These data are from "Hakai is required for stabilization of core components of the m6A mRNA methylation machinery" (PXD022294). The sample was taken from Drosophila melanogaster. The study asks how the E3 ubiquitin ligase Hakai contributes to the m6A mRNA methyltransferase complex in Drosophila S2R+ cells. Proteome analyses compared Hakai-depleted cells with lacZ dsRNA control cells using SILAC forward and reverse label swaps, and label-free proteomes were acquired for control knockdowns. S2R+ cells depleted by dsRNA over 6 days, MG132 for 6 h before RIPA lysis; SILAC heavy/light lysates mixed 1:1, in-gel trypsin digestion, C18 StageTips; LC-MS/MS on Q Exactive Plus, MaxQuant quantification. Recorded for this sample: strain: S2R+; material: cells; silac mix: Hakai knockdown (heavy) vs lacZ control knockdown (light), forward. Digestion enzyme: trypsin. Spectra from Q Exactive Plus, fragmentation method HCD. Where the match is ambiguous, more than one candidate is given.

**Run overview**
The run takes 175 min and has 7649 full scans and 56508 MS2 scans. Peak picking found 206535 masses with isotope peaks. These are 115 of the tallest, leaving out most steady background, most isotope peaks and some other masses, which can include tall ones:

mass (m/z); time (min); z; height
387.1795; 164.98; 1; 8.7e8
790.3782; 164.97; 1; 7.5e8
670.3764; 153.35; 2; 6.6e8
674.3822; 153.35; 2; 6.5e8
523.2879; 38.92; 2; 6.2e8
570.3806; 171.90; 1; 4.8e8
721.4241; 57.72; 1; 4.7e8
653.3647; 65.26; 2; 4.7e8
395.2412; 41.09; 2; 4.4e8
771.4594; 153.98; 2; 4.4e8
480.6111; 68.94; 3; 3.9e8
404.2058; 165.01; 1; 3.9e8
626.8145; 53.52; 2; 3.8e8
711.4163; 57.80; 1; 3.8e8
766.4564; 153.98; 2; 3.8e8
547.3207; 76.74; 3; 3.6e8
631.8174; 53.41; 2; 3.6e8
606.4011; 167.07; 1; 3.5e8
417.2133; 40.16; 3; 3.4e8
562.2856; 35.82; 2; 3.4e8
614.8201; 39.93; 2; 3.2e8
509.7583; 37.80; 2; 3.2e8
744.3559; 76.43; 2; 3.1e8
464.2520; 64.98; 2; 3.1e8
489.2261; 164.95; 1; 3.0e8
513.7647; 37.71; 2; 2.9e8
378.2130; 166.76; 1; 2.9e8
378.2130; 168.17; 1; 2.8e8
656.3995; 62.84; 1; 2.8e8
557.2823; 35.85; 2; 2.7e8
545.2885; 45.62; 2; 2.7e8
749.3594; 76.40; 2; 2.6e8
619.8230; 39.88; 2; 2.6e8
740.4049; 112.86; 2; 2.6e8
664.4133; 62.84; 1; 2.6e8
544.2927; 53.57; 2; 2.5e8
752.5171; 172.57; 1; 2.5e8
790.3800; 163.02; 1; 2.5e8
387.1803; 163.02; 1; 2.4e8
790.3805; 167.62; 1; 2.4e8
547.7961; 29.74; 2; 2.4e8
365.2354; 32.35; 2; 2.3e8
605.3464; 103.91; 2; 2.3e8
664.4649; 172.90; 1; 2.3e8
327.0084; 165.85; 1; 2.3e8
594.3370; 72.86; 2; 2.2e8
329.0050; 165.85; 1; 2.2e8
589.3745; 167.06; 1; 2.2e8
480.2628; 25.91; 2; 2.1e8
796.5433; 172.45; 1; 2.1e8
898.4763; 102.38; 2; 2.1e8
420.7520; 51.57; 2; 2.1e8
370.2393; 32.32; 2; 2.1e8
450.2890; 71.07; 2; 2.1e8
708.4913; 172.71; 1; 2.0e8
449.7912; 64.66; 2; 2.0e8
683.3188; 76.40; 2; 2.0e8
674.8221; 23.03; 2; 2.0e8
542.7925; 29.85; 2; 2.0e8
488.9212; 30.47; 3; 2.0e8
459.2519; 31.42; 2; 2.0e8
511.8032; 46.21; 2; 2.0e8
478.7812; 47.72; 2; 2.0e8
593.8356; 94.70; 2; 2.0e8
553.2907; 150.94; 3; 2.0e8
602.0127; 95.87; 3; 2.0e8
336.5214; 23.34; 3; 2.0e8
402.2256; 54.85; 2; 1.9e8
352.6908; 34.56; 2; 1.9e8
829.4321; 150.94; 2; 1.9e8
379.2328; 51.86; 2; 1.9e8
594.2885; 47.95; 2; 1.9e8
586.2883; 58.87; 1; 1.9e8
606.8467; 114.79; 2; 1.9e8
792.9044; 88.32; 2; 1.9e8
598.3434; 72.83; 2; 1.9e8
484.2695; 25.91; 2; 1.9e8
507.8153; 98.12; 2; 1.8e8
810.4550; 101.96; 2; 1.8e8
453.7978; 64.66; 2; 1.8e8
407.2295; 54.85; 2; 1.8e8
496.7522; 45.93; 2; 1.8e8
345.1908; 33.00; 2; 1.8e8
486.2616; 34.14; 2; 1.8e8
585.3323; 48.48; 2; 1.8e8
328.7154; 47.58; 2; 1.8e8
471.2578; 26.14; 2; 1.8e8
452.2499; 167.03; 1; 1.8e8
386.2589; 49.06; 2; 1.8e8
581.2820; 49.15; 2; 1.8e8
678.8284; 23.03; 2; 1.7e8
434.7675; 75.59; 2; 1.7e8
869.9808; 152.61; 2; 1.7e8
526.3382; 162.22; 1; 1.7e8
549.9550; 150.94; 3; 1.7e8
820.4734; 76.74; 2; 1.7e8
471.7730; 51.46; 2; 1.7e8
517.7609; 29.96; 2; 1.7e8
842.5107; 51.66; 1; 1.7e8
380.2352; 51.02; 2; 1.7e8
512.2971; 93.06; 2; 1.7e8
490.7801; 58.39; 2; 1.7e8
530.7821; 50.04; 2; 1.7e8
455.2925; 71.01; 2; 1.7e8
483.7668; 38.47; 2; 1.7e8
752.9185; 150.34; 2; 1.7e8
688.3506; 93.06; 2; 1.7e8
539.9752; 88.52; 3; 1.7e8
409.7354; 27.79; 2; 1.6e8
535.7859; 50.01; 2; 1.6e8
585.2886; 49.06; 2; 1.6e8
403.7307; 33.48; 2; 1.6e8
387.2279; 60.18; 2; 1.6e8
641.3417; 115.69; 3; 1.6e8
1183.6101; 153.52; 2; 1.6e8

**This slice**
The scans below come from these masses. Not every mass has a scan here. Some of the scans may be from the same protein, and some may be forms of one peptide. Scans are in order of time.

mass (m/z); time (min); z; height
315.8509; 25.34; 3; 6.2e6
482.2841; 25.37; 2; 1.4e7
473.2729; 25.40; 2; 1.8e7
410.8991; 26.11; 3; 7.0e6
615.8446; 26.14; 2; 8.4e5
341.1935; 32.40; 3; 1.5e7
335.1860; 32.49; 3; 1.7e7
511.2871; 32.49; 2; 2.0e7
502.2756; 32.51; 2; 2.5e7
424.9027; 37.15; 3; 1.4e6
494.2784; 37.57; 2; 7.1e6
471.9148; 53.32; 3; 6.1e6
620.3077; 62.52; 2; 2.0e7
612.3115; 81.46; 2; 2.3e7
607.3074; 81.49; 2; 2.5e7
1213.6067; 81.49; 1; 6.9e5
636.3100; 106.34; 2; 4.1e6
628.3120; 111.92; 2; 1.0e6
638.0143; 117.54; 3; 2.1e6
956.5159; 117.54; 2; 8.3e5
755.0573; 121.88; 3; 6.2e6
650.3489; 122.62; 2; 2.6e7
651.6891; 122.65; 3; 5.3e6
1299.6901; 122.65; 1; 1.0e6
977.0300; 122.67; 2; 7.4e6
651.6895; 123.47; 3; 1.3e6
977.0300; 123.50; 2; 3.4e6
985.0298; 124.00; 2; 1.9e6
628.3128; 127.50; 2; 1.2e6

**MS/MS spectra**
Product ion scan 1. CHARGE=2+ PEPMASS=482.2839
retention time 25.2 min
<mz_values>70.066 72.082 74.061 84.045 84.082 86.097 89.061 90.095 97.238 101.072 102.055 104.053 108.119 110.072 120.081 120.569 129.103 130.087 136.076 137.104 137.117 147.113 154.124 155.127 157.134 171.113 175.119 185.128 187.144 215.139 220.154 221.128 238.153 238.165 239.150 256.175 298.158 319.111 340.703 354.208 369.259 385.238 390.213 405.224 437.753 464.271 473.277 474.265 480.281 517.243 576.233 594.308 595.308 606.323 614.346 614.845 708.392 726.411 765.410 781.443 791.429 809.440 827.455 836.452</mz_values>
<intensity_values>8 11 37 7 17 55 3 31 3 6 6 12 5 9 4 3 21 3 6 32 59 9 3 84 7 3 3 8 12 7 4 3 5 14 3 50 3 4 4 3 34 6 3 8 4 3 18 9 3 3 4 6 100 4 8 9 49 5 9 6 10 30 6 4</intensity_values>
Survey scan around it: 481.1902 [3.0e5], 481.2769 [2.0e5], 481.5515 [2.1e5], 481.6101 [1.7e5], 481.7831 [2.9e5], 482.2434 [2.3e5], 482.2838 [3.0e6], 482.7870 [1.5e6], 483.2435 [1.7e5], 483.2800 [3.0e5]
Peak annotations: 595.308 is b5; 155.127 is y1; 137.117 is y1-18; 86.097 is imm(L/I); 256.175 is y2; 708.392 is b6; 74.061 is imm(T); 369.259 is y3; 809.440 is b7; 473.277 is p-18^2; 238.165 is y2-18; 187.144 is internal IT-28; 791.429 is b7-18; 405.224 is b7^2; 215.139 is internal IT; 84.045 is imm(E-18); 781.443 is a7; 102.055 is imm(E); 238.153 is b2; 726.411 is y6; 298.158 is b5^2; 239.150 is y2-17; 480.281 is b4; 221.128 is b2-17
Possible identities:
* AR(+10)ELDITK(+8) (0.99)
From: T-complex protein 1 subunit alpha (CCT1, P12613)

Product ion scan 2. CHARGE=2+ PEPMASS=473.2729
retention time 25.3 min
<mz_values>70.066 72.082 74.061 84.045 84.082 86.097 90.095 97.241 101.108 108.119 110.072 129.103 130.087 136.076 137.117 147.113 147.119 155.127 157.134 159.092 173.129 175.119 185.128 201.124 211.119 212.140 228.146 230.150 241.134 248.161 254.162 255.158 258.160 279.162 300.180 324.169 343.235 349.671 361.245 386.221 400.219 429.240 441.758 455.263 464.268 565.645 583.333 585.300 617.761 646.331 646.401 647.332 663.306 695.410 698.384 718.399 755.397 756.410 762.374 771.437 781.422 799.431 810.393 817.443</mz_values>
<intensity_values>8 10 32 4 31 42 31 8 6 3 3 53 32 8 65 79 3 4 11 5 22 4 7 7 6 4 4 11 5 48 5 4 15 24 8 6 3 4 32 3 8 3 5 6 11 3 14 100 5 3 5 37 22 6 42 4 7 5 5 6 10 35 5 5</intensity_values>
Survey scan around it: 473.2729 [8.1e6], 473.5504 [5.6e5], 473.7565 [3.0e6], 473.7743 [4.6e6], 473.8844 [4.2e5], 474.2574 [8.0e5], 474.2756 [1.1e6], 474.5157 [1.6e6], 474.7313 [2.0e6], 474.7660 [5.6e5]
Peak annotations: 585.300 is b5; 147.113 is y1; 129.103 is y1-18; 248.161 is y2; 86.097 is imm(L/I); 698.384 is b6; 799.431 is b7; 361.245 is y3; 74.061 is imm(T); 130.087 is y1-17; 84.082 is imm(K-17); 464.268 is p-18^2; 230.150 is y2-18; 781.422 is b7-18; 400.219 is b7^2; 771.437 is a7; 211.119 is b2-17; 101.108 is imm(K); 718.399 is y6; 84.045 is imm(E-18); 228.146 is b2; 343.235 is y3-18; 429.240 is y7-17^2
Possible identities:
* ARELDITK (0.98)
From: T-complex protein 1 subunit alpha (CCT1, P12613)

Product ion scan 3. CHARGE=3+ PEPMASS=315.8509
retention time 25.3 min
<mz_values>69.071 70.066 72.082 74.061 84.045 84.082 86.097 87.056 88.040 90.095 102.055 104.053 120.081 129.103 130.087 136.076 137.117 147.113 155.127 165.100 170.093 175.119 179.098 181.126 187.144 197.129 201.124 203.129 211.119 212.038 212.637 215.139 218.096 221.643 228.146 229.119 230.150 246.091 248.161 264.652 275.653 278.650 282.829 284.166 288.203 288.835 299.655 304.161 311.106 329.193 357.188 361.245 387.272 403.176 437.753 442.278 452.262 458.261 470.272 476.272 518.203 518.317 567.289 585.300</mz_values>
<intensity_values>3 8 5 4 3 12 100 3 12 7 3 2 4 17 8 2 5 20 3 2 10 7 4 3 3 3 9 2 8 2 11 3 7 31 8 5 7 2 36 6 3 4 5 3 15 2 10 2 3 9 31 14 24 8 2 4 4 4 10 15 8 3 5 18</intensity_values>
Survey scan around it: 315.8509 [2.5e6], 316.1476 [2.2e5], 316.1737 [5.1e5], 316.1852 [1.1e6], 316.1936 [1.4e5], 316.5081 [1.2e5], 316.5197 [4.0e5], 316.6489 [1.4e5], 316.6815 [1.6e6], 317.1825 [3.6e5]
The same neutral mass as scan 2, at another charge and at about the same time. Shared peaks include scan 2's b2, b5, y1, y2 and y3.
Peak annotations: 86.097 is imm(L/I); 248.161 is y2; 357.188 is b3; 147.113 is y1; 585.300 is b5; 129.103 is y1-18; 476.272 is y4; 361.245 is y3; 84.082 is imm(K-17); 88.040 is imm(D); 170.093 is b3-18^2; 470.272 is b4; 329.193 is a3; 201.124 is internal LD-28; 228.146 is b2; 130.087 is y1-17; 211.119 is b2-17; 230.150 is y2-18; 567.289 is b5-18; 229.119 is internal LD; 74.061 is y1^2; 179.098 is b3^2; 452.262 is b4-18; 442.278 is a4; 458.261 is y4-18; 84.045 is imm(E-18); 102.055 is imm(E); 187.144 is internal IT-28; 181.126 is y3^2; 197.129 is internal IT-18; 215.139 is internal IT; 437.753 is y7^2
Possible identities:
* ARELDITK (0.99)
From: T-complex protein 1 subunit alpha (CCT1, P12613)

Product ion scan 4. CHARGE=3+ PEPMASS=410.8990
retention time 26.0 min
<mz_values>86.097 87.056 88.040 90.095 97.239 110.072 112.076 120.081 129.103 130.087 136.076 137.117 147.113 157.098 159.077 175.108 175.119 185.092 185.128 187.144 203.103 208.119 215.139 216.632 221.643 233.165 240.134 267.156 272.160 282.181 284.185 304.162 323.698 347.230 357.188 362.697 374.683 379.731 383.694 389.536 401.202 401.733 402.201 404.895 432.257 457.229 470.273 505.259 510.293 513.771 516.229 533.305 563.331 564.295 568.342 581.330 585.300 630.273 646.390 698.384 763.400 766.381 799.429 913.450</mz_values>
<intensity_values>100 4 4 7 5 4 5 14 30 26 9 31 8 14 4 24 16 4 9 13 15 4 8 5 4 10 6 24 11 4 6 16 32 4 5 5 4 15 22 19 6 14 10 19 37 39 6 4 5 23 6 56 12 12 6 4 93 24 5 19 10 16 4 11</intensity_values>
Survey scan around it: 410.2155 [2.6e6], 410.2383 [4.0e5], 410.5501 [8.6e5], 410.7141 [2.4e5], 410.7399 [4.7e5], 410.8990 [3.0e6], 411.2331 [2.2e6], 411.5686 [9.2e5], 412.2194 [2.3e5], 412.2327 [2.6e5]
Against scan 2, the neutral mass is about 285.14 Da heavier. The peaks in common include that scan's b5, b6 and b7. Shifted by that mass: that scan's y1 to 432.257 (y3 here), y2 to 533.305 (y4 here), y3 to 646.390 (y5 here).
Peak annotations: 86.097 is imm(L/I); 585.300 is b5; 533.305 is y4; 432.257 is y3; 323.698 is y5^2; 267.156 is y4^2; 404.895 is p-18^3; 698.384 is b6; 175.119 is y1; 304.162 is y2; 187.144 is internal IT-28; 215.139 is internal IT; 470.273 is b4; 357.188 is b3; 216.632 is y3^2; 646.390 is y5; 208.119 is y3-17^2; 799.429 is b7; 88.040 is imm(D)
Possible identities:
* ARELDITKER (0.99)
From: T-complex protein 1 subunit alpha (CCT1, P12613)

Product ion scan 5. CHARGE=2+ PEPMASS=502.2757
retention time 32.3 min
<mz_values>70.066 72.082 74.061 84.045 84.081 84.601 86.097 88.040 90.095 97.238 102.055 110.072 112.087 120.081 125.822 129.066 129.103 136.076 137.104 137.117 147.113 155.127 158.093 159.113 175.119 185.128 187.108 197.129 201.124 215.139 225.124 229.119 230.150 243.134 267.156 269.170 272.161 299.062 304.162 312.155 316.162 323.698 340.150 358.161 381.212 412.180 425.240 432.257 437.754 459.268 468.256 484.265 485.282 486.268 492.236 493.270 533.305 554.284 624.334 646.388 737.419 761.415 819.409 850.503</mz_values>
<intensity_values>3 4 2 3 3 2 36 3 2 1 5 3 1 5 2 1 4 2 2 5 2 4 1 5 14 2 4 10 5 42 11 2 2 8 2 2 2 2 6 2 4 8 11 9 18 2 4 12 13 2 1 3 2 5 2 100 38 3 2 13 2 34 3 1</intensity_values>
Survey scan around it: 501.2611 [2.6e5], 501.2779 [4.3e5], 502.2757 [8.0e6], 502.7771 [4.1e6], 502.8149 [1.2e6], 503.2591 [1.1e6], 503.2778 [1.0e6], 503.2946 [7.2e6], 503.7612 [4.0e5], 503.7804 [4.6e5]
Against scan 4, the neutral mass is about 227.14 Da lighter. The peaks in common include scan 4's y1, y2, y3, y4, y4^2, y5 and y5^2. Moved by the same mass: scan 4's b4 to 243.134 (b2 here), b5 to 358.161 (b3 here).
Peak annotations: 493.270 is p-18^2; 215.139 is a2; 533.305 is y4; 86.097 is imm(L/I); 761.415 is y6; 381.212 is y6^2; 175.119 is y1; 437.754 is y7^2; 646.388 is y5; 432.257 is y3; 340.150 is b3-18; 225.124 is b2-18; 358.161 is b3; 243.134 is b2; 323.698 is y5^2; 304.162 is y2; 201.124 is internal LD-28; 102.055 is a1; 84.045 is imm(E-18); 88.040 is imm(D); 554.284 is b5-18; 84.081 is imm(K-17); 230.150 is internal TK; 267.156 is y4^2; 74.061 is imm(T); 229.119 is internal LD; 158.093 is y1-17; 112.087 is imm(R-17)
Possible identities:
* ELDITKER (0.99)
From: T-complex protein 1 subunit alpha (CCT1, P12613)

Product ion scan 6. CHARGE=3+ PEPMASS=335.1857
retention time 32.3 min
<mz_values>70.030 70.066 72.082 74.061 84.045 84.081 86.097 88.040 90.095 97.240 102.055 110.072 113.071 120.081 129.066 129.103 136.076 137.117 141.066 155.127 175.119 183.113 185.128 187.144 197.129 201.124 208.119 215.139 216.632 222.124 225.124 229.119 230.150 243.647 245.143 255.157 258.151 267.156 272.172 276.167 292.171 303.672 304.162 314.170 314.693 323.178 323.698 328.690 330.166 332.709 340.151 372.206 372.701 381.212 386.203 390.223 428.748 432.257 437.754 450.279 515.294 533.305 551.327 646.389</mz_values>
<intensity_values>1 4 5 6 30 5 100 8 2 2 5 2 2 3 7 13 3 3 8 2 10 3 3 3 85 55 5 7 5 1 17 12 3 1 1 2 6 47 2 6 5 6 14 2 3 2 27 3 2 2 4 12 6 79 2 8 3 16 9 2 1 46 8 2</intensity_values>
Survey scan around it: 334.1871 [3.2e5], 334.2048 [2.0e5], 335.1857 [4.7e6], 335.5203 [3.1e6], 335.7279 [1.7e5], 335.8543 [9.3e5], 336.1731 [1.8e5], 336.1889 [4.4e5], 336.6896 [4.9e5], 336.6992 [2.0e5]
Same neutral mass as scan 5, at another charge and at about the same time. Shared peaks include scan 5's y2, y3, y4, y4^2, y5, y5^2, y6^2 and y7^2.
Peak annotations: 86.097 is imm(L/I); 381.212 is y6^2; 201.124 is internal LD-28; 267.156 is y4^2; 533.305 is y4; 84.045 is imm(E-18); 323.698 is y5^2; 225.124 is b2-18; 432.257 is y3; 304.162 is y2; 229.119 is internal LD; 372.206 is y6-18^2; 175.119 is y1; 437.754 is y7^2; 88.040 is imm(D); 215.139 is a2; 372.701 is y6-17^2; 74.061 is imm(T); 258.151 is y4-18^2; 292.171 is y7^3; 102.055 is a1; 84.081 is imm(K-17); 208.119 is y3-17^2; 216.632 is y3^2; 340.151 is b3-18; 314.693 is y5-18^2; 230.150 is internal TK; 428.748 is y7-18^2; 330.166 is a3; 646.389 is y5; 515.294 is y4-18
Possible identities:
* ELDITKER (0.99)
From: T-complex protein 1 subunit alpha (CCT1, P12613)

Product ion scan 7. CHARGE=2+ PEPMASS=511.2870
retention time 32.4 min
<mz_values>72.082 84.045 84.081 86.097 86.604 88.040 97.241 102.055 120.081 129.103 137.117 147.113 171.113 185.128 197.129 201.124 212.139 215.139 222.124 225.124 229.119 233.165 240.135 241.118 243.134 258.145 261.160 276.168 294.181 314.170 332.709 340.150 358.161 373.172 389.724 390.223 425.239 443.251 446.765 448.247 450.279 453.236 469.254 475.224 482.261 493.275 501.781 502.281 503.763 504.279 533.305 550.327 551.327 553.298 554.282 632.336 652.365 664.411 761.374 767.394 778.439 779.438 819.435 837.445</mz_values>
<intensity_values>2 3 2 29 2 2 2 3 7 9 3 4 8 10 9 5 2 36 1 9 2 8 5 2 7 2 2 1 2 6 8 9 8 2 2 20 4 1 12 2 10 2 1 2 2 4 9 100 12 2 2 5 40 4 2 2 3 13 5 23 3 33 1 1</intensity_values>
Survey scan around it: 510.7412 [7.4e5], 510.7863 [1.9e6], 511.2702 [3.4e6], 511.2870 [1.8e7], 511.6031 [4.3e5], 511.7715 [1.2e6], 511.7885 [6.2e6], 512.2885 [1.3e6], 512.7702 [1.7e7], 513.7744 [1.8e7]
Compared with scan 5, the neutral mass is about 18.02 Da heavier. Recurring here: that scan's b2 and b3. Moved by the same mass, divided by the ion's charge: that scan's y3 to 450.279, y4 to 551.327, y4^2 to 276.168, y5 to 664.411, y5^2 to 332.709.
Peak annotations: 502.281 is p-18^2; 551.327 is y4; 215.139 is a2; 779.438 is y6; 86.097 is imm(L/I); 390.223 is y6^2; 664.411 is y5; 446.765 is y7^2; 450.279 is y3; 185.128 is y1; 225.124 is b2-18; 340.150 is b3-18; 332.709 is y5^2; 358.161 is b3; 243.134 is b2; 314.170 is y2; 201.124 is internal LD-28; 102.055 is a1; 84.045 is imm(E-18); 554.282 is b5-18; 88.040 is imm(D); 229.119 is internal LD; 453.236 is b4-18; 443.251 is internal LDIT; 276.168 is y4^2; 819.435 is b7-18; 837.445 is b7
Possible identities:
* ELDITK(+8)ER(+10) (0.99)
From: T-complex protein 1 subunit alpha (CCT1, P12613)

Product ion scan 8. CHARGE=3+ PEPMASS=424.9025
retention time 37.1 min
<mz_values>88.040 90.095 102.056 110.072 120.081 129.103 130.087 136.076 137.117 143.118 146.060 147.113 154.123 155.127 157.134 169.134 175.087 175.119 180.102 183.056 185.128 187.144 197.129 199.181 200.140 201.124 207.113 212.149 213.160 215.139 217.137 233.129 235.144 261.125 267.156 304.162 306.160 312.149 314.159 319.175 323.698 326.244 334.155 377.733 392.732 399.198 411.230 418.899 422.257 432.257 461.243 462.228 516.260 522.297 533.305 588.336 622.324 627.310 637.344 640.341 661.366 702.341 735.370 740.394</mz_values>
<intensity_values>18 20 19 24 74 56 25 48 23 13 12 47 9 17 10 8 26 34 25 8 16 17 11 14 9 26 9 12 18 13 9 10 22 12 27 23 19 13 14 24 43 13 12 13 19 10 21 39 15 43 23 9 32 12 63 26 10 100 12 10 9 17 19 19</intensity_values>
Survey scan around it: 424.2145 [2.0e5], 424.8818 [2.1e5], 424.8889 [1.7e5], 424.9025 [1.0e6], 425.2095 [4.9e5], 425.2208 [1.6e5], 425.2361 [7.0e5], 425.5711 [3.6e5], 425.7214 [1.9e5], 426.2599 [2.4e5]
Peak annotations: 627.310 is b5; 533.305 is y4; 323.698 is y5^2; 432.257 is y3; 418.899 is p-18^3; 175.119 is y1; 267.156 is y4^2; 304.162 is y2; 102.056 is imm(E); 740.394 is b6; 88.040 is imm(D); 314.159 is b5^2; 399.198 is b3
Possible identities:
* (ac)-ARELDITKER (0.45)
From: T-complex protein 1 subunit alpha (CCT1, P12613), if the peptide is right

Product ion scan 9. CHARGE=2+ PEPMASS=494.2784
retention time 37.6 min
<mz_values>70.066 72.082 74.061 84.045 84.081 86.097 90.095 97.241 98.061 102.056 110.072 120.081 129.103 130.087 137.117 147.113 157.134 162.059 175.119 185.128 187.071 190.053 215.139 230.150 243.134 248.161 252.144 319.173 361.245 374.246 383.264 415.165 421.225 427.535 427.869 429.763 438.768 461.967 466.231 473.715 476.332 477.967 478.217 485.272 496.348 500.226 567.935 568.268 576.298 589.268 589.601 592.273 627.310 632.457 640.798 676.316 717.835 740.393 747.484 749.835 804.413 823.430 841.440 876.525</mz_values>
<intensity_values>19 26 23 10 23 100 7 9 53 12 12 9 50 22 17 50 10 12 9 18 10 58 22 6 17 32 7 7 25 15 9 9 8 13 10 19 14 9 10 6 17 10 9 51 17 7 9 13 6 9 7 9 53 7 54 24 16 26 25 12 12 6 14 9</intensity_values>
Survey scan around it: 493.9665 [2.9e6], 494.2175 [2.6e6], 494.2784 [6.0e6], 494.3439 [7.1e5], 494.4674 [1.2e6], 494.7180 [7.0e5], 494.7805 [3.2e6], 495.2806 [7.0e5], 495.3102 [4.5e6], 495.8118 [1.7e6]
Peak annotations: nothing assigned
Possible identities: not identified

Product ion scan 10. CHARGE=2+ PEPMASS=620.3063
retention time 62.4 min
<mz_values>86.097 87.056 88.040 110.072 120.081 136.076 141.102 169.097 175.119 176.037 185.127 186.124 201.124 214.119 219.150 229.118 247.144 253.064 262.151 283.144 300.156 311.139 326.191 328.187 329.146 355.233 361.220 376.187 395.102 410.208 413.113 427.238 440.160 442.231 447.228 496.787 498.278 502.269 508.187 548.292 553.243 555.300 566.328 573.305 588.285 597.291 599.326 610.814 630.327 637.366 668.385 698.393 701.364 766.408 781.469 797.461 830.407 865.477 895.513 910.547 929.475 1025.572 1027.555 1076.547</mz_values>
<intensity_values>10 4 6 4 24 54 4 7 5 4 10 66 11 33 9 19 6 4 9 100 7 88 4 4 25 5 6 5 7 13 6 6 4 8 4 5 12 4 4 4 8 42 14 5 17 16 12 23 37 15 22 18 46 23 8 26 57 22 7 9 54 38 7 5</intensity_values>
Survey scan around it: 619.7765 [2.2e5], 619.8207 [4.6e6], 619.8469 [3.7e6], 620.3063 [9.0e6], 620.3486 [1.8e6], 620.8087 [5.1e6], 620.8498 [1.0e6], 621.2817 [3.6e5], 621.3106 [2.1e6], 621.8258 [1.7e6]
Peak annotations: 283.144 is a2; 311.139 is b2; 830.407 is y8; 136.076 is imm(Y); 929.475 is y9; 701.364 is y7; 630.327 is y6; 329.146 is internal EAGA; 120.081 is imm(F); 766.408 is y8-64; 865.477 is y9-64; 229.118 is internal VE; 637.366 is y7-64; 566.328 is y6-64; 410.208 is b3; 201.124 is internal VE-28; 185.127 is y1; 219.150 is internal FV-28; 300.156 is internal VEA; 247.144 is internal FV; 355.233 is y3; 573.305 is y5; 376.187 is internal FVE; 1076.547 is y10; 502.269 is y4
Possible identities:
* YFVEAGAM(ox)AVR(+10) (0.99)
From: T-complex protein 1 subunit alpha (CCT1, P12613)

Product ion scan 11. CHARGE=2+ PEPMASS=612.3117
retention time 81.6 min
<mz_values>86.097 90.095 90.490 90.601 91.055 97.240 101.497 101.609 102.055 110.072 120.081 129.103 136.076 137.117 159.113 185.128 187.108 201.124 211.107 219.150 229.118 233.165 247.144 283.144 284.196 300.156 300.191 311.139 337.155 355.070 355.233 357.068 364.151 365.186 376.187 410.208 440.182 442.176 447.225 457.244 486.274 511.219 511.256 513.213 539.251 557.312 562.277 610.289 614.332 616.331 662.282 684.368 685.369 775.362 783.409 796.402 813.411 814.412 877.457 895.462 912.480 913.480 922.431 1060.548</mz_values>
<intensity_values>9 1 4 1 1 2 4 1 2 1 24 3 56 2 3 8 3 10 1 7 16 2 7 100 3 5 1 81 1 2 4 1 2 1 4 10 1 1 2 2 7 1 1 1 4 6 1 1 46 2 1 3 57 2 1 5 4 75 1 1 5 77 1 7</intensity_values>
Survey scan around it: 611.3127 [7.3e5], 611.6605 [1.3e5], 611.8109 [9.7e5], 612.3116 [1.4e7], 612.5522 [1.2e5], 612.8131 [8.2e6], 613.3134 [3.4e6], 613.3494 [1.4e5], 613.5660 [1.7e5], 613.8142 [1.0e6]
Relative to scan 10, this peptide measures about 15.99 Da lighter. The peaks in common include that scan's b2, b3, y1 and y3. Shifted by that mass: that scan's y4 to 486.274, y5 to 557.312, y6 to 614.332, y7 to 685.369, y8 to 814.412.
Peak annotations: 283.144 is a2; 311.139 is b2; 913.480 is y9; 814.412 is y8; 685.369 is y7; 136.076 is imm(Y); 614.332 is y6; 120.081 is imm(F); 229.118 is internal VE; 201.124 is internal VE-28; 410.208 is b3; 185.128 is y1; 486.274 is y4; 219.150 is internal FV-28; 1060.548 is y10; 247.144 is internal FV; 557.312 is y5; 300.156 is internal VEA; 796.402 is y8-18; 355.233 is y3; 539.251 is b4; 376.187 is internal FVE; 284.196 is y2; 457.244 is y9^2; 447.225 is internal FVEA; 102.055 is imm(E); 610.289 is b5; 895.462 is y9-18; 211.107 is internal VE-18; 511.256 is a4
Possible identities:
* YFVEAGAMAVR(+10) (0.99)
From: T-complex protein 1 subunit alpha (CCT1, P12613)

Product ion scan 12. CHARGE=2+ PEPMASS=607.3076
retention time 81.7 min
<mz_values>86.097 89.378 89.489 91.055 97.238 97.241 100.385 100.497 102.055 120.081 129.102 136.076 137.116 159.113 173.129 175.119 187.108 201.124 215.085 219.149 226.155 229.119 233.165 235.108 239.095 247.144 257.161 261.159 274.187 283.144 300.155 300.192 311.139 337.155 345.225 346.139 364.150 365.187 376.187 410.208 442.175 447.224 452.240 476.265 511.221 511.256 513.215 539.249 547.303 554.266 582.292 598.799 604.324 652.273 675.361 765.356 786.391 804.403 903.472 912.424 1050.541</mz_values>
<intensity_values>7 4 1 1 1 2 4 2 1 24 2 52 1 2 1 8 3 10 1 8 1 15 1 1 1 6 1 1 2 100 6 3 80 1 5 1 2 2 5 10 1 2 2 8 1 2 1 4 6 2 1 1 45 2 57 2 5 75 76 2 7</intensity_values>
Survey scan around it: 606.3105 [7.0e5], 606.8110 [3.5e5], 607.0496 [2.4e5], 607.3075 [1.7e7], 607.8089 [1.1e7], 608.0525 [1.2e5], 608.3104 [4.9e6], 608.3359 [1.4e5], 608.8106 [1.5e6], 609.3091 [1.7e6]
Relative to scan 11, the neutral mass is about 10.01 Da lighter. Shared peaks include scan 11's b2, b3 and b4. Shifted by that mass: that scan's y1 to 175.119, y2 to 274.187, y3 to 345.225, y4 to 476.265, y5 to 547.303.
Peak annotations: 283.144 is a2; 311.139 is b2; 903.472 is y9; 804.403 is y8; 675.361 is y7; 136.076 is imm(Y); 604.324 is y6; 120.081 is imm(F); 229.119 is internal VE; 410.208 is b3; 201.124 is internal VE-28; 476.265 is y4; 175.119 is y1; 219.149 is internal FV-28; 1050.541 is y10; 547.303 is y5; 247.144 is internal FV; 300.155 is internal VEA; 786.391 is y8-18; 345.225 is y3; 376.187 is internal FVE; 539.249 is b4; 452.240 is y9^2; 447.224 is internal FVEA; 274.187 is y2; 511.256 is a4; 257.161 is y2-17; 102.055 is imm(E)
Possible identities:
* YFVEAGAMAVR (0.99)
From: T-complex protein 1 subunit alpha (CCT1, P12613)

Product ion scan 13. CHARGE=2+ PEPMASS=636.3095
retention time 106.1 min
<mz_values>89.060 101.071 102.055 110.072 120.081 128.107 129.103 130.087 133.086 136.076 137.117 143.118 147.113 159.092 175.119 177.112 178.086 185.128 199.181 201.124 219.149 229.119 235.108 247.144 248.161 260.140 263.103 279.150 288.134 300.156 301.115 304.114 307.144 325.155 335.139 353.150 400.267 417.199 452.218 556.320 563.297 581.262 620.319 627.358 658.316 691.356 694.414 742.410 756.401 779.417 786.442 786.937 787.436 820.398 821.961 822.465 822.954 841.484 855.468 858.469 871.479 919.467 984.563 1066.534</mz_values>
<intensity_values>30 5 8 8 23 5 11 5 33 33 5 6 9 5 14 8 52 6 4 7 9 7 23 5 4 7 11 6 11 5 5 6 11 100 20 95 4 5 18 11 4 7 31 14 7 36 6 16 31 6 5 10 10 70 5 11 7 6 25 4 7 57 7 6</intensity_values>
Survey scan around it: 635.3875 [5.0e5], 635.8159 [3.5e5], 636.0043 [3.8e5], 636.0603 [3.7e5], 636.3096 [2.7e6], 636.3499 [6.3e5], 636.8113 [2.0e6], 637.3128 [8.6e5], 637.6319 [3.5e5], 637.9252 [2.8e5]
Peak annotations: 325.155 is a2; 353.150 is b2; 820.398 is y8; 919.467 is y9; 178.086 is a1; 691.356 is y7; 136.076 is imm(Y); 756.401 is y8-64; 620.319 is y6; 855.468 is y9-64; 120.081 is imm(F); 335.139 is b2-18; 452.218 is b3; 175.119 is y1; 627.358 is y7-64; 556.320 is y6-64; 219.149 is internal FV-28; 102.055 is imm(E); 201.124 is internal VE-28; 581.262 is b4; 229.119 is internal VE; 1066.534 is y10; 300.156 is internal VEA; 247.144 is internal FV; 563.297 is y5
Possible identities:
* (ac)-YFVEAGAM(ox)AVR (0.85)
From: T-complex protein 1 subunit alpha (CCT1, P12613)

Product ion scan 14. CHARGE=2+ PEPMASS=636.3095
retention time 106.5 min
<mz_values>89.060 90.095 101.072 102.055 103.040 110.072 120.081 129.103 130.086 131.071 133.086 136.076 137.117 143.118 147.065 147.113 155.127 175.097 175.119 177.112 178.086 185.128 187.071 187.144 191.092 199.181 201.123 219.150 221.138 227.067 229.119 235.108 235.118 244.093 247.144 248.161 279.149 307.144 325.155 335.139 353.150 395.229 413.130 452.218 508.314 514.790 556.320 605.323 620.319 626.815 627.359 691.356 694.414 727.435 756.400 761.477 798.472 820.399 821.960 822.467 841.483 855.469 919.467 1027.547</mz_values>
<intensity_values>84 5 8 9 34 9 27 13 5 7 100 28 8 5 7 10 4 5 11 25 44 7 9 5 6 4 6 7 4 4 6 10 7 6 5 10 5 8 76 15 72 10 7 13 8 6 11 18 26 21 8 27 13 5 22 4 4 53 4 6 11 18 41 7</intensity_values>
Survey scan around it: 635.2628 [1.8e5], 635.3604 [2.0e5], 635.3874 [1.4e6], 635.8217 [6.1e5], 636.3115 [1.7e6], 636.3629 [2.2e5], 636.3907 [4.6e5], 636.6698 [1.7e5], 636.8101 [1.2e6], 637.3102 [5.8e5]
Same precursor as scan 13 and at about the same time. The peaks in common include that scan's b2, b3, y1, y6, y7, y8 and y9.
Peak annotations: 325.155 is a2; 353.150 is b2; 820.399 is y8; 178.086 is a1; 919.467 is y9; 136.076 is imm(Y); 691.356 is y7; 120.081 is imm(F); 620.319 is y6; 756.400 is y8-64; 855.469 is y9-64; 335.139 is b2-18; 452.218 is b3; 175.119 is y1; 556.320 is y6-64; 102.055 is imm(E); 627.359 is y7-64; 219.150 is internal FV-28; 201.123 is internal VE-28; 229.119 is internal VE; 247.144 is internal FV
Possible identities:
* (ac)-YFVEAGAM(ox)AVR (0.80)
From: T-complex protein 1 subunit alpha (CCT1, P12613), if the peptide is right

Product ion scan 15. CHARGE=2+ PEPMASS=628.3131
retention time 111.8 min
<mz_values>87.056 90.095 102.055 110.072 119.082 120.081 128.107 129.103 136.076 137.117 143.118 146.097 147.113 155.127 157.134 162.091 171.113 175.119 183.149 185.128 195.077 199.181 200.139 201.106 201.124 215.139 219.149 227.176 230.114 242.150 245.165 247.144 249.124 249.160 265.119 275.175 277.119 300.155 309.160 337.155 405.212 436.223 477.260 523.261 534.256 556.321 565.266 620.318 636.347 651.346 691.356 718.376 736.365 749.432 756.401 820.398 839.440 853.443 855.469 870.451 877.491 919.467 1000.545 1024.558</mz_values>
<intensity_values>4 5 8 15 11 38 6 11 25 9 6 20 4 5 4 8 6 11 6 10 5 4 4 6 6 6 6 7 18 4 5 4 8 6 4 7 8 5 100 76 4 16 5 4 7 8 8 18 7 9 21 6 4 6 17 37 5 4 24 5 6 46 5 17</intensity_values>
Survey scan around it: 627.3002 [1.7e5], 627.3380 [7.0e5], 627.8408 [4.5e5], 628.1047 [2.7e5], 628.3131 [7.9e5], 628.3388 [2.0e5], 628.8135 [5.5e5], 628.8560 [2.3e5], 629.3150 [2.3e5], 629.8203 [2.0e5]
Compared with scan 13, the neutral mass is about 15.99 Da lighter. Recurring here: that scan's y1, y6, y7, y8 and y9. Moved by the same mass: that scan's b2 to 337.155, b3 to 436.223, b4 to 565.266.
Peak annotations: 309.160 is a2; 337.155 is b2; 919.467 is y9; 120.081 is imm(F); 820.398 is y8; 136.076 is imm(Y); 855.469 is y9-64; 691.356 is y7; 620.318 is y6; 756.401 is y8-64; 436.223 is b3; 175.119 is y1; 565.266 is b4; 162.091 is a1; 556.321 is y6-64; 102.055 is imm(E); 219.149 is internal FV-28; 171.113 is internal AV; 143.118 is internal AV-28; 300.155 is internal VEA; 247.144 is internal FV
Possible identities:
* (+26)-YFVEAGAM(ox)AVR (0.85)
From: T-complex protein 1 subunit alpha (CCT1, P12613)

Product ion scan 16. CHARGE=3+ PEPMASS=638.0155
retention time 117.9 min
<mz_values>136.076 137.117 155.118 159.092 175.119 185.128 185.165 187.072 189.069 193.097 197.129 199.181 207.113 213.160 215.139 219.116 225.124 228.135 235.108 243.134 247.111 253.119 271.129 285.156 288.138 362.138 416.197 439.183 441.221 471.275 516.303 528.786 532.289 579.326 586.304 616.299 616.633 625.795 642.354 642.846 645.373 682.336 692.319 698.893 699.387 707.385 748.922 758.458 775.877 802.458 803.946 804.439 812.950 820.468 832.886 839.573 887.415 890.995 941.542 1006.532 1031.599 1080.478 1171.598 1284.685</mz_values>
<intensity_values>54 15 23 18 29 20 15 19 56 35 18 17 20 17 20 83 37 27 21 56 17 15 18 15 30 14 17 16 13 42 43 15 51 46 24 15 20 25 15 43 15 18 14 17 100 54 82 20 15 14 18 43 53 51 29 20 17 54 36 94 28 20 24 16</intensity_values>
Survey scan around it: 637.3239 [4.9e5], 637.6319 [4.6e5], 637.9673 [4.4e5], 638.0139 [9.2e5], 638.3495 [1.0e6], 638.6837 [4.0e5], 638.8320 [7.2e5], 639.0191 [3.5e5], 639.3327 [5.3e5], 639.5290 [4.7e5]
Peak annotations: 699.387 is y12^2; 748.922 is y13^2; 189.069 is b2; 890.995 is y16^2; 812.950 is y14^2; 642.846 is y11^2; 804.439 is y14-17^2; 471.275 is y8^2; 941.542 is y8; 288.138 is b3; 175.119 is y1; 1171.598 is y10; 586.304 is y10^2; 803.946 is y14-18^2; 416.197 is b4; 1284.685 is y11; 528.786 is y9^2; 285.156 is internal GVQ
Possible identities:
* MGVQVLIN(deam)DPDKLEAIR (0.99)
From: T-complex protein 1 subunit alpha (CCT1, P12613)

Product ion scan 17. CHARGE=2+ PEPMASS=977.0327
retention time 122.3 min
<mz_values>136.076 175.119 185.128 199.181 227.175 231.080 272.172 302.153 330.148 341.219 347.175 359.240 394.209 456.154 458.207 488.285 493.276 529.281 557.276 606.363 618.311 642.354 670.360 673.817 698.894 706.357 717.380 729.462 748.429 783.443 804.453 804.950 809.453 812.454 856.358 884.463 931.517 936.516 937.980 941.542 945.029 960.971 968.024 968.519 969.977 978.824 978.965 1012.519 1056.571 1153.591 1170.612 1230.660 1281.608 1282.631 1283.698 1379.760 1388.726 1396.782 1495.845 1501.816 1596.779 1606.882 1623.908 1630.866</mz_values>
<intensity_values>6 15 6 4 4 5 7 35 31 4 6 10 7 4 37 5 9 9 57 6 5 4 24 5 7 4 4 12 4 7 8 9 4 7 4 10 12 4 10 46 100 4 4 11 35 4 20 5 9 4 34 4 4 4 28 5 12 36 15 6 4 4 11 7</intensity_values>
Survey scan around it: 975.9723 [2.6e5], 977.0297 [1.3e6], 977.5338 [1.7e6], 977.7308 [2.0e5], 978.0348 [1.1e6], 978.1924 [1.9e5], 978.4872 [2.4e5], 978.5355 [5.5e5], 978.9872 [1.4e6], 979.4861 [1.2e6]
Peak annotations: 945.029 is p-64^2; 557.276 is b5; 941.542 is y8; 458.207 is b4; 1396.782 is y12; 302.153 is a3; 1170.612 is y10; 330.148 is b3; 1283.698 is y11; 670.360 is b6; 1495.845 is y13; 175.119 is y1; 729.462 is y6; 1623.908 is y14; 968.519 is p-17^2; 359.240 is y3; 529.281 is a5; 1056.571 is y9; 493.276 is b5-64; 698.894 is y12^2; 812.454 is y14^2; 394.209 is b4-64; 783.443 is b7; 185.128 is internal AI; 606.363 is b6-64; 488.285 is y4; 231.080 is b2; 1379.760 is y12-17; 1012.519 is b9; 748.429 is y13^2; 642.354 is y11^2; 1606.882 is y14-17; 199.181 is internal LI-28; 227.175 is internal LI; 341.219 is internal QVL; 1153.591 is y10-17; 968.024 is p-18^2
Possible identities:
* (+26)-M(ox)GVQVLINDPDKLEAIR (0.90)
From: T-complex protein 1 subunit alpha (CCT1, P12613)

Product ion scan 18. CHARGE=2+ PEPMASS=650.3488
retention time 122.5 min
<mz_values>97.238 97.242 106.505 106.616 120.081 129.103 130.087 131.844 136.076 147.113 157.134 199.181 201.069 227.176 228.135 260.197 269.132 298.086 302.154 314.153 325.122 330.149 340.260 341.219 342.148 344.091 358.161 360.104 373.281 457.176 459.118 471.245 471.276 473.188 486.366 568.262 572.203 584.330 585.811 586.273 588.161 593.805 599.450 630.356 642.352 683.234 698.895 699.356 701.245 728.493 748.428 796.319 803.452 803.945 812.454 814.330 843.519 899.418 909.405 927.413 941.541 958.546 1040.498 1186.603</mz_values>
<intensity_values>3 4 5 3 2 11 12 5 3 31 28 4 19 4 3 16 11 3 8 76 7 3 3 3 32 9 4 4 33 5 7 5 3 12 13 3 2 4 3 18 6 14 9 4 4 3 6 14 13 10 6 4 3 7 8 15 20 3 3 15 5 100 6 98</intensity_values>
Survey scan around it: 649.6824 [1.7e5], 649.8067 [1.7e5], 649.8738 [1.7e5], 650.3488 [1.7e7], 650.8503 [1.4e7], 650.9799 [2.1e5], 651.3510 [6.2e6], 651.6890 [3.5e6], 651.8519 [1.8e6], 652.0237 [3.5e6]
Peak annotations: 958.546 is y8; 1186.603 is y9; 314.153 is a2; 373.281 is y3; 342.148 is b2; 147.113 is y1; 843.519 is y7; 260.197 is y2; 927.413 is b7; 814.330 is b6; 593.805 is y9^2; 701.245 is b5; 486.366 is y4; 473.188 is internal DDEL; 130.087 is y1-17; 129.103 is y1-18; 728.493 is y6; 344.091 is internal C(nem)D; 599.450 is y5; 459.118 is internal C(nem)DD; 588.161 is internal C(nem)DDE; 1040.498 is b8; 457.176 is b3; 471.245 is internal DELI; 360.104 is internal DDE; 358.161 is internal DEL; 227.176 is internal LI; 796.319 is b6-18; 199.181 is internal LI-28; 909.405 is b7-18; 683.234 is b5-18; 340.260 is internal LIL; 899.418 is a7; 572.203 is b4
Possible identities:
* IC(nem)DDELILIK (0.99)
From: T-complex protein 1 subunit alpha (CCT1, P12613)

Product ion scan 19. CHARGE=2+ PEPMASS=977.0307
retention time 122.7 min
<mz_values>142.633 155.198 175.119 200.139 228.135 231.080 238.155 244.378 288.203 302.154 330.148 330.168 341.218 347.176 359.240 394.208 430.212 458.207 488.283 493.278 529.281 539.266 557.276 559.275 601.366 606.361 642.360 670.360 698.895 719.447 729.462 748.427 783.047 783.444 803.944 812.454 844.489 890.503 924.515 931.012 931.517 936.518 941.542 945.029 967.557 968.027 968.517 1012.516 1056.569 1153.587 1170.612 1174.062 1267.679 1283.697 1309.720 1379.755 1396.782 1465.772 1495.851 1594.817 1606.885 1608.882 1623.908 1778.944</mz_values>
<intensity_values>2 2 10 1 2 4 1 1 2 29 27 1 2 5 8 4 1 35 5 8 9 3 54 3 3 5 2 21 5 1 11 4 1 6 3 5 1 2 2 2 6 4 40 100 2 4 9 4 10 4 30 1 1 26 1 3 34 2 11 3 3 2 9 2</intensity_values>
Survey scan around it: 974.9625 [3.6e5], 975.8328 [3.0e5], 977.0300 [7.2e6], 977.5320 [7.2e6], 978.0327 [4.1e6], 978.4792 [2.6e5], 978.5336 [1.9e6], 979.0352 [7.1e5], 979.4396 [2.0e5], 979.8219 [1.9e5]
Same precursor as scan 17 and at about the same time. The peaks in common include that scan's y10, y11, y12, y12^2, y13, y13^2, y14 and y14^2.
Peak annotations: 945.029 is p-64^2; 557.276 is b5; 941.542 is y8; 458.207 is b4; 1396.782 is y12; 1170.612 is y10; 302.154 is a3; 330.148 is b3; 1283.697 is y11; 670.360 is b6; 1495.851 is y13; 729.462 is y6; 1056.569 is y9; 175.119 is y1; 968.517 is p-17^2; 1623.908 is y14; 529.281 is a5; 493.278 is b5-64; 359.240 is y3; 783.444 is b7; 698.895 is y12^2; 606.361 is b6-64; 812.454 is y14^2; 488.283 is y4; 394.208 is b4-64; 968.027 is p-18^2; 748.427 is y13^2; 1153.587 is y10-17; 1012.516 is b9; 231.080 is b2; 601.366 is y5; 803.944 is y14-17^2; 1606.885 is y14-17; 1379.755 is y12-17; 1594.817 is b14; 539.266 is b5-18; 890.503 is y16^2; 642.360 is a6; 924.515 is y8-17; 341.218 is internal QVL; 288.203 is y2; 228.135 is internal VQ; 1465.772 is b13; 1778.944 is b16; 430.212 is a4; 719.447 is b7-64; 200.139 is internal VQ-28; 844.489 is y7
Possible identities:
* (+26)-M(ox)GVQVLINDPDKLEAIR (0.90)
From: T-complex protein 1 subunit alpha (CCT1, P12613)

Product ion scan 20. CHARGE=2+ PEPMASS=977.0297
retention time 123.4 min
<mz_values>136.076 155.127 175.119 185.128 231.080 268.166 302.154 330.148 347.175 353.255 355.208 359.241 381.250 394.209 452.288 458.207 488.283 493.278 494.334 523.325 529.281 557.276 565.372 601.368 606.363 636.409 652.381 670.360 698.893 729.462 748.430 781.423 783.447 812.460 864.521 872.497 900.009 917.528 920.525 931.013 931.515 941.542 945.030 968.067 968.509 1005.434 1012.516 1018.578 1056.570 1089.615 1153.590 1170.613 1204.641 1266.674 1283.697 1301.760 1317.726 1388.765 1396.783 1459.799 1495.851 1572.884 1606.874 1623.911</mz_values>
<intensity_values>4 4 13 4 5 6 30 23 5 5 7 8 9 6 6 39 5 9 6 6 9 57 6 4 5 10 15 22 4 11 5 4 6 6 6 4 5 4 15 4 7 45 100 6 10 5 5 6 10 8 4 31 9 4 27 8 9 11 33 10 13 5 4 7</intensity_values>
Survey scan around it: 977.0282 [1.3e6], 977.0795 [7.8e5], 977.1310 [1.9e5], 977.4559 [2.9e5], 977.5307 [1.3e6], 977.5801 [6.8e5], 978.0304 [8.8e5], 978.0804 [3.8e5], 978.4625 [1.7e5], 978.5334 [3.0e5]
The same precursor as scan 19. A modification may sit on another residue here, which would move the fragments between the two sites. Recurring here: that scan's y10, y11, y12, y12^2, y13, y13^2, y14 and y14^2.
Peak annotations: 557.276 is b5; 941.542 is y8; 458.207 is b4; 1396.783 is y12; 1170.613 is y10; 302.154 is a3; 1283.697 is y11; 330.148 is b3; 670.360 is b6; 1495.851 is y13; 175.119 is y1; 729.462 is y6; 1056.570 is y9; 968.509 is p-17^2; 529.281 is a5; 359.241 is y3; 1623.911 is y14; 812.460 is y14^2; 783.447 is b7; 1012.516 is b9; 488.283 is y4; 748.430 is y13^2; 231.080 is b2; 698.893 is y12^2; 1266.674 is y11-17; 1606.874 is y14-17; 185.128 is internal AI; 601.368 is y5; 1153.590 is y10-17
Possible identities:
* (ac)-MGVQVLINDPDKLEAIR (0.90)
From: T-complex protein 1 subunit alpha (CCT1, P12613)

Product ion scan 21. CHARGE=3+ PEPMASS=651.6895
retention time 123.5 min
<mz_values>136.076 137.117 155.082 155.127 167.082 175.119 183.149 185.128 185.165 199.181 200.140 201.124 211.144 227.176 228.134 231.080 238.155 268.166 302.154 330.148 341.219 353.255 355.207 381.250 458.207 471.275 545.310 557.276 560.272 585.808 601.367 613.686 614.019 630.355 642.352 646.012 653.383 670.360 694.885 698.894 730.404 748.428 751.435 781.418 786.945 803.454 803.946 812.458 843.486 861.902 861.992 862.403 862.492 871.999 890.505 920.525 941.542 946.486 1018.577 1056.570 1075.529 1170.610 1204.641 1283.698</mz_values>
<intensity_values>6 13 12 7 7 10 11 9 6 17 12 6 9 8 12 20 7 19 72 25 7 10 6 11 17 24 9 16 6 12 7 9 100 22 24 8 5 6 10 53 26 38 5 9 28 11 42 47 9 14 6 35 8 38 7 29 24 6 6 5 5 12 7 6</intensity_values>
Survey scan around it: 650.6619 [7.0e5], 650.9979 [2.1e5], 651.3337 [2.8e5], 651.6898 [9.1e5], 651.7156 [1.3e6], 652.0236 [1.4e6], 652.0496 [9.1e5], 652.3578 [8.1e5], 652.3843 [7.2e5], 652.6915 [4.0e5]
The same neutral mass as scan 19, at another charge. Recurring here: that scan's y8, y9, y10, y11, y12^2, y13^2, y14^2 and y16^2.
Peak annotations: 302.154 is a3; 698.894 is y12^2; 812.458 is y14^2; 803.946 is y14-17^2; 748.428 is y13^2; 330.148 is b3; 471.275 is y8^2; 642.352 is y11^2; 941.542 is y8; 630.355 is p-64^3; 231.080 is b2; 199.181 is internal LI-28; 458.207 is b4; 557.276 is b5; 585.808 is y10^2; 200.140 is internal VQ-28; 228.134 is internal VQ; 1170.610 is y10; 803.454 is y14-18^2; 175.119 is y1; 185.128 is internal AI; 646.012 is p-17^3; 862.492 is y15^2 M+1; 227.176 is internal LI; 341.219 is internal QVL; 890.505 is y16^2; 601.367 is y5; 167.082 is b2-64; 861.992 is y15^2; 670.360 is b6; 1283.698 is y11; 1056.570 is y9
Possible identities:
* (+26)-M(ox)GVQVLINDPDKLEAIR (0.90)
From: T-complex protein 1 subunit alpha (CCT1, P12613)

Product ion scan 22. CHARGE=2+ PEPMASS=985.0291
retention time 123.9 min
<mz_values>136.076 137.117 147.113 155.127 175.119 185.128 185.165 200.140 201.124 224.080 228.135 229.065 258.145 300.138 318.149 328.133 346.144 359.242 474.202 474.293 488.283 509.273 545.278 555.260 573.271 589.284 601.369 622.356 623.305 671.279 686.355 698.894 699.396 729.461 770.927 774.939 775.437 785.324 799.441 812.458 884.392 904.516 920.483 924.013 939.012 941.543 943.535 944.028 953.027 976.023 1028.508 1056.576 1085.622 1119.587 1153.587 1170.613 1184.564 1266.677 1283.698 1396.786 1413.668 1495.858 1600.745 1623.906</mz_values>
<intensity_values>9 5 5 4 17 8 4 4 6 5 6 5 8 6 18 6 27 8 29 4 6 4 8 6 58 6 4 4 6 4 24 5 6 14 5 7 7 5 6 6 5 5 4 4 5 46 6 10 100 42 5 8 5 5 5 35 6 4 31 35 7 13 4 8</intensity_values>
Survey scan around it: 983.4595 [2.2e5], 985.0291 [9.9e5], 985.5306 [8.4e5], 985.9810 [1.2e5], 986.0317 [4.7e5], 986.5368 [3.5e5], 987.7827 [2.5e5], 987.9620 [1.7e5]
Relative to scan 20, this peptide measures about 16.00 Da heavier. The peaks in common include scan 20's y9, y10, y11, y12, y12^2, y13, y14 and y14^2. Shifted by that mass: scan 20's b3 to 346.144, b4 to 474.202, b5 to 573.271, b6 to 686.355, b7 to 799.441.
Peak annotations: 953.027 is p-64^2; 573.271 is b5; 941.543 is y8; 976.023 is p-18^2; 1396.786 is y12; 1170.613 is y10; 1283.698 is y11; 474.202 is b4; 346.144 is b3; 686.355 is b6; 318.149 is a3; 175.119 is y1; 729.461 is y6; 1495.858 is y13; 1056.576 is y9; 545.278 is a5; 359.242 is y3; 1623.906 is y14; 185.128 is internal AI; 812.458 is y14^2; 799.441 is b7; 488.283 is y4; 555.260 is b5-18; 228.135 is internal VQ; 699.396 is y12^2 M+1; 328.133 is b3-18; 698.894 is y12^2; 1153.587 is y10-17; 229.065 is b2-18; 1028.508 is b9; 509.273 is b5-64; 601.369 is y5; 200.140 is internal VQ-28; 622.356 is b6-64; 1266.677 is y11-17
Possible identities:
* (ac)-M(ox)GVQVLINDPDKLEAIR (0.75)
From: T-complex protein 1 subunit alpha (CCT1, P12613), if the peptide is right

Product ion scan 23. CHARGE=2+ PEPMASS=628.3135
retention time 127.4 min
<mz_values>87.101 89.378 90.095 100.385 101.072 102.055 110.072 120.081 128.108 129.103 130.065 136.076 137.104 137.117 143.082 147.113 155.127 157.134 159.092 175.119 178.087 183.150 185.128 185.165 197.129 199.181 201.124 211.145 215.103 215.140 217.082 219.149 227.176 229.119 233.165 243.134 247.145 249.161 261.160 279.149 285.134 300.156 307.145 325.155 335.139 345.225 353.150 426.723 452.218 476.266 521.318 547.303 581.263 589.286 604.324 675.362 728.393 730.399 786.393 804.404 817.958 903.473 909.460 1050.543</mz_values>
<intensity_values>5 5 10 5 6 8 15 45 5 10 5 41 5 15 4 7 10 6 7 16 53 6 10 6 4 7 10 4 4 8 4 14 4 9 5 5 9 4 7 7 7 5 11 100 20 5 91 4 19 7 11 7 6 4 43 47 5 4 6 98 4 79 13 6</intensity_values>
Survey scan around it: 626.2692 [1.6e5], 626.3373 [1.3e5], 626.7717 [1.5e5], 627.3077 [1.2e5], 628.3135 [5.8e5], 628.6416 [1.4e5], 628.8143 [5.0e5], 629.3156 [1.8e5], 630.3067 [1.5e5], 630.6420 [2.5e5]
Against scan 13, the neutral mass is about 15.99 Da lighter. Recurring here: scan 13's b2, b3, b4 and y1. Moved by the same mass: scan 13's y5 to 547.303, y6 to 604.324, y7 to 675.362, y8 to 804.404, y9 to 903.473.
Peak annotations: 325.155 is a2; 804.404 is y8; 353.150 is b2; 903.473 is y9; 178.087 is a1; 675.362 is y7; 120.081 is imm(F); 604.324 is y6; 136.076 is imm(Y); 335.139 is b2-18; 452.218 is b3; 175.119 is y1; 219.149 is internal FV-28; 201.124 is internal VE-28; 247.145 is internal FV; 229.119 is internal VE; 102.055 is imm(E); 547.303 is y5; 476.266 is y4; 581.263 is b4; 1050.543 is y10; 786.393 is y8-18; 345.225 is y3; 300.156 is internal VEA
Possible identities:
* (ac)-YFVEAGAMAVR (0.85)
From: T-complex protein 1 subunit alpha (CCT1, P12613)

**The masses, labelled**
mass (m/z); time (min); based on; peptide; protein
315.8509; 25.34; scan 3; ARELDITK; CCT1
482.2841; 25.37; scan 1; AR(+10)ELDITK(+8); CCT1
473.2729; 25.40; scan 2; ARELDITK; CCT1
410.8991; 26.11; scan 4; ARELDITKER; CCT1
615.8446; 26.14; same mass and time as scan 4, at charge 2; ARELDITKER; CCT1
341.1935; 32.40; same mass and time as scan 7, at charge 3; ELDITK(+8)ER(+10); CCT1
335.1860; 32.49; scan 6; ELDITKER; CCT1
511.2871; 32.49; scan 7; ELDITK(+8)ER(+10); CCT1
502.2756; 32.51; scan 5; ELDITKER; CCT1
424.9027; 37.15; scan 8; (ac)-ARELDITKER (only a guess); CCT1, if the peptide is right
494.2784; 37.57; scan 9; unassigned; -
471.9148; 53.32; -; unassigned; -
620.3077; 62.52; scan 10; YFVEAGAM(ox)AVR(+10); CCT1
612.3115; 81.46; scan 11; YFVEAGAMAVR(+10); CCT1
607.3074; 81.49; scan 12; YFVEAGAMAVR; CCT1
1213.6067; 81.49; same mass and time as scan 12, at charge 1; YFVEAGAMAVR; CCT1
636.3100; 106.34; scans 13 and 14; (ac)-YFVEAGAM(ox)AVR; CCT1
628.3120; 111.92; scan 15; (+26)-YFVEAGAM(ox)AVR; CCT1
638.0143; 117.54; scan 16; MGVQVLIN(deam)DPDKLEAIR; CCT1
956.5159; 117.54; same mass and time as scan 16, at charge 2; MGVQVLIN(deam)DPDKLEAIR; CCT1
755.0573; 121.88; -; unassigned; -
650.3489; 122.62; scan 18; IC(nem)DDELILIK; CCT1
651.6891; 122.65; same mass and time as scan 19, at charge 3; (+26)-M(ox)GVQVLINDPDKLEAIR; CCT1
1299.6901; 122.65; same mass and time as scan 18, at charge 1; IC(nem)DDELILIK; CCT1
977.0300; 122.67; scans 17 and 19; (+26)-M(ox)GVQVLINDPDKLEAIR; CCT1
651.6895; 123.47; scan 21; (+26)-M(ox)GVQVLINDPDKLEAIR; CCT1
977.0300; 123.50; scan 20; (ac)-MGVQVLINDPDKLEAIR; CCT1
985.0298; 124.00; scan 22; (ac)-M(ox)GVQVLINDPDKLEAIR (uncertain); CCT1, if the peptide is right
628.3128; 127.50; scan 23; (ac)-YFVEAGAMAVR; CCT1

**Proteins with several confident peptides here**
- Scans 1, 2, 3, 4, 5, 6, 7, 10, 11, 12, 13, 15, 16, 17, 18, 19, 20, 21 and 23: 6 peptides of T-complex protein 1 subunit alpha (CCT1, P12613). These scans cover residues 251-277, 302-312 and 359-368 of its 557 residues. Scans 8, 14 and 22 may belong here too.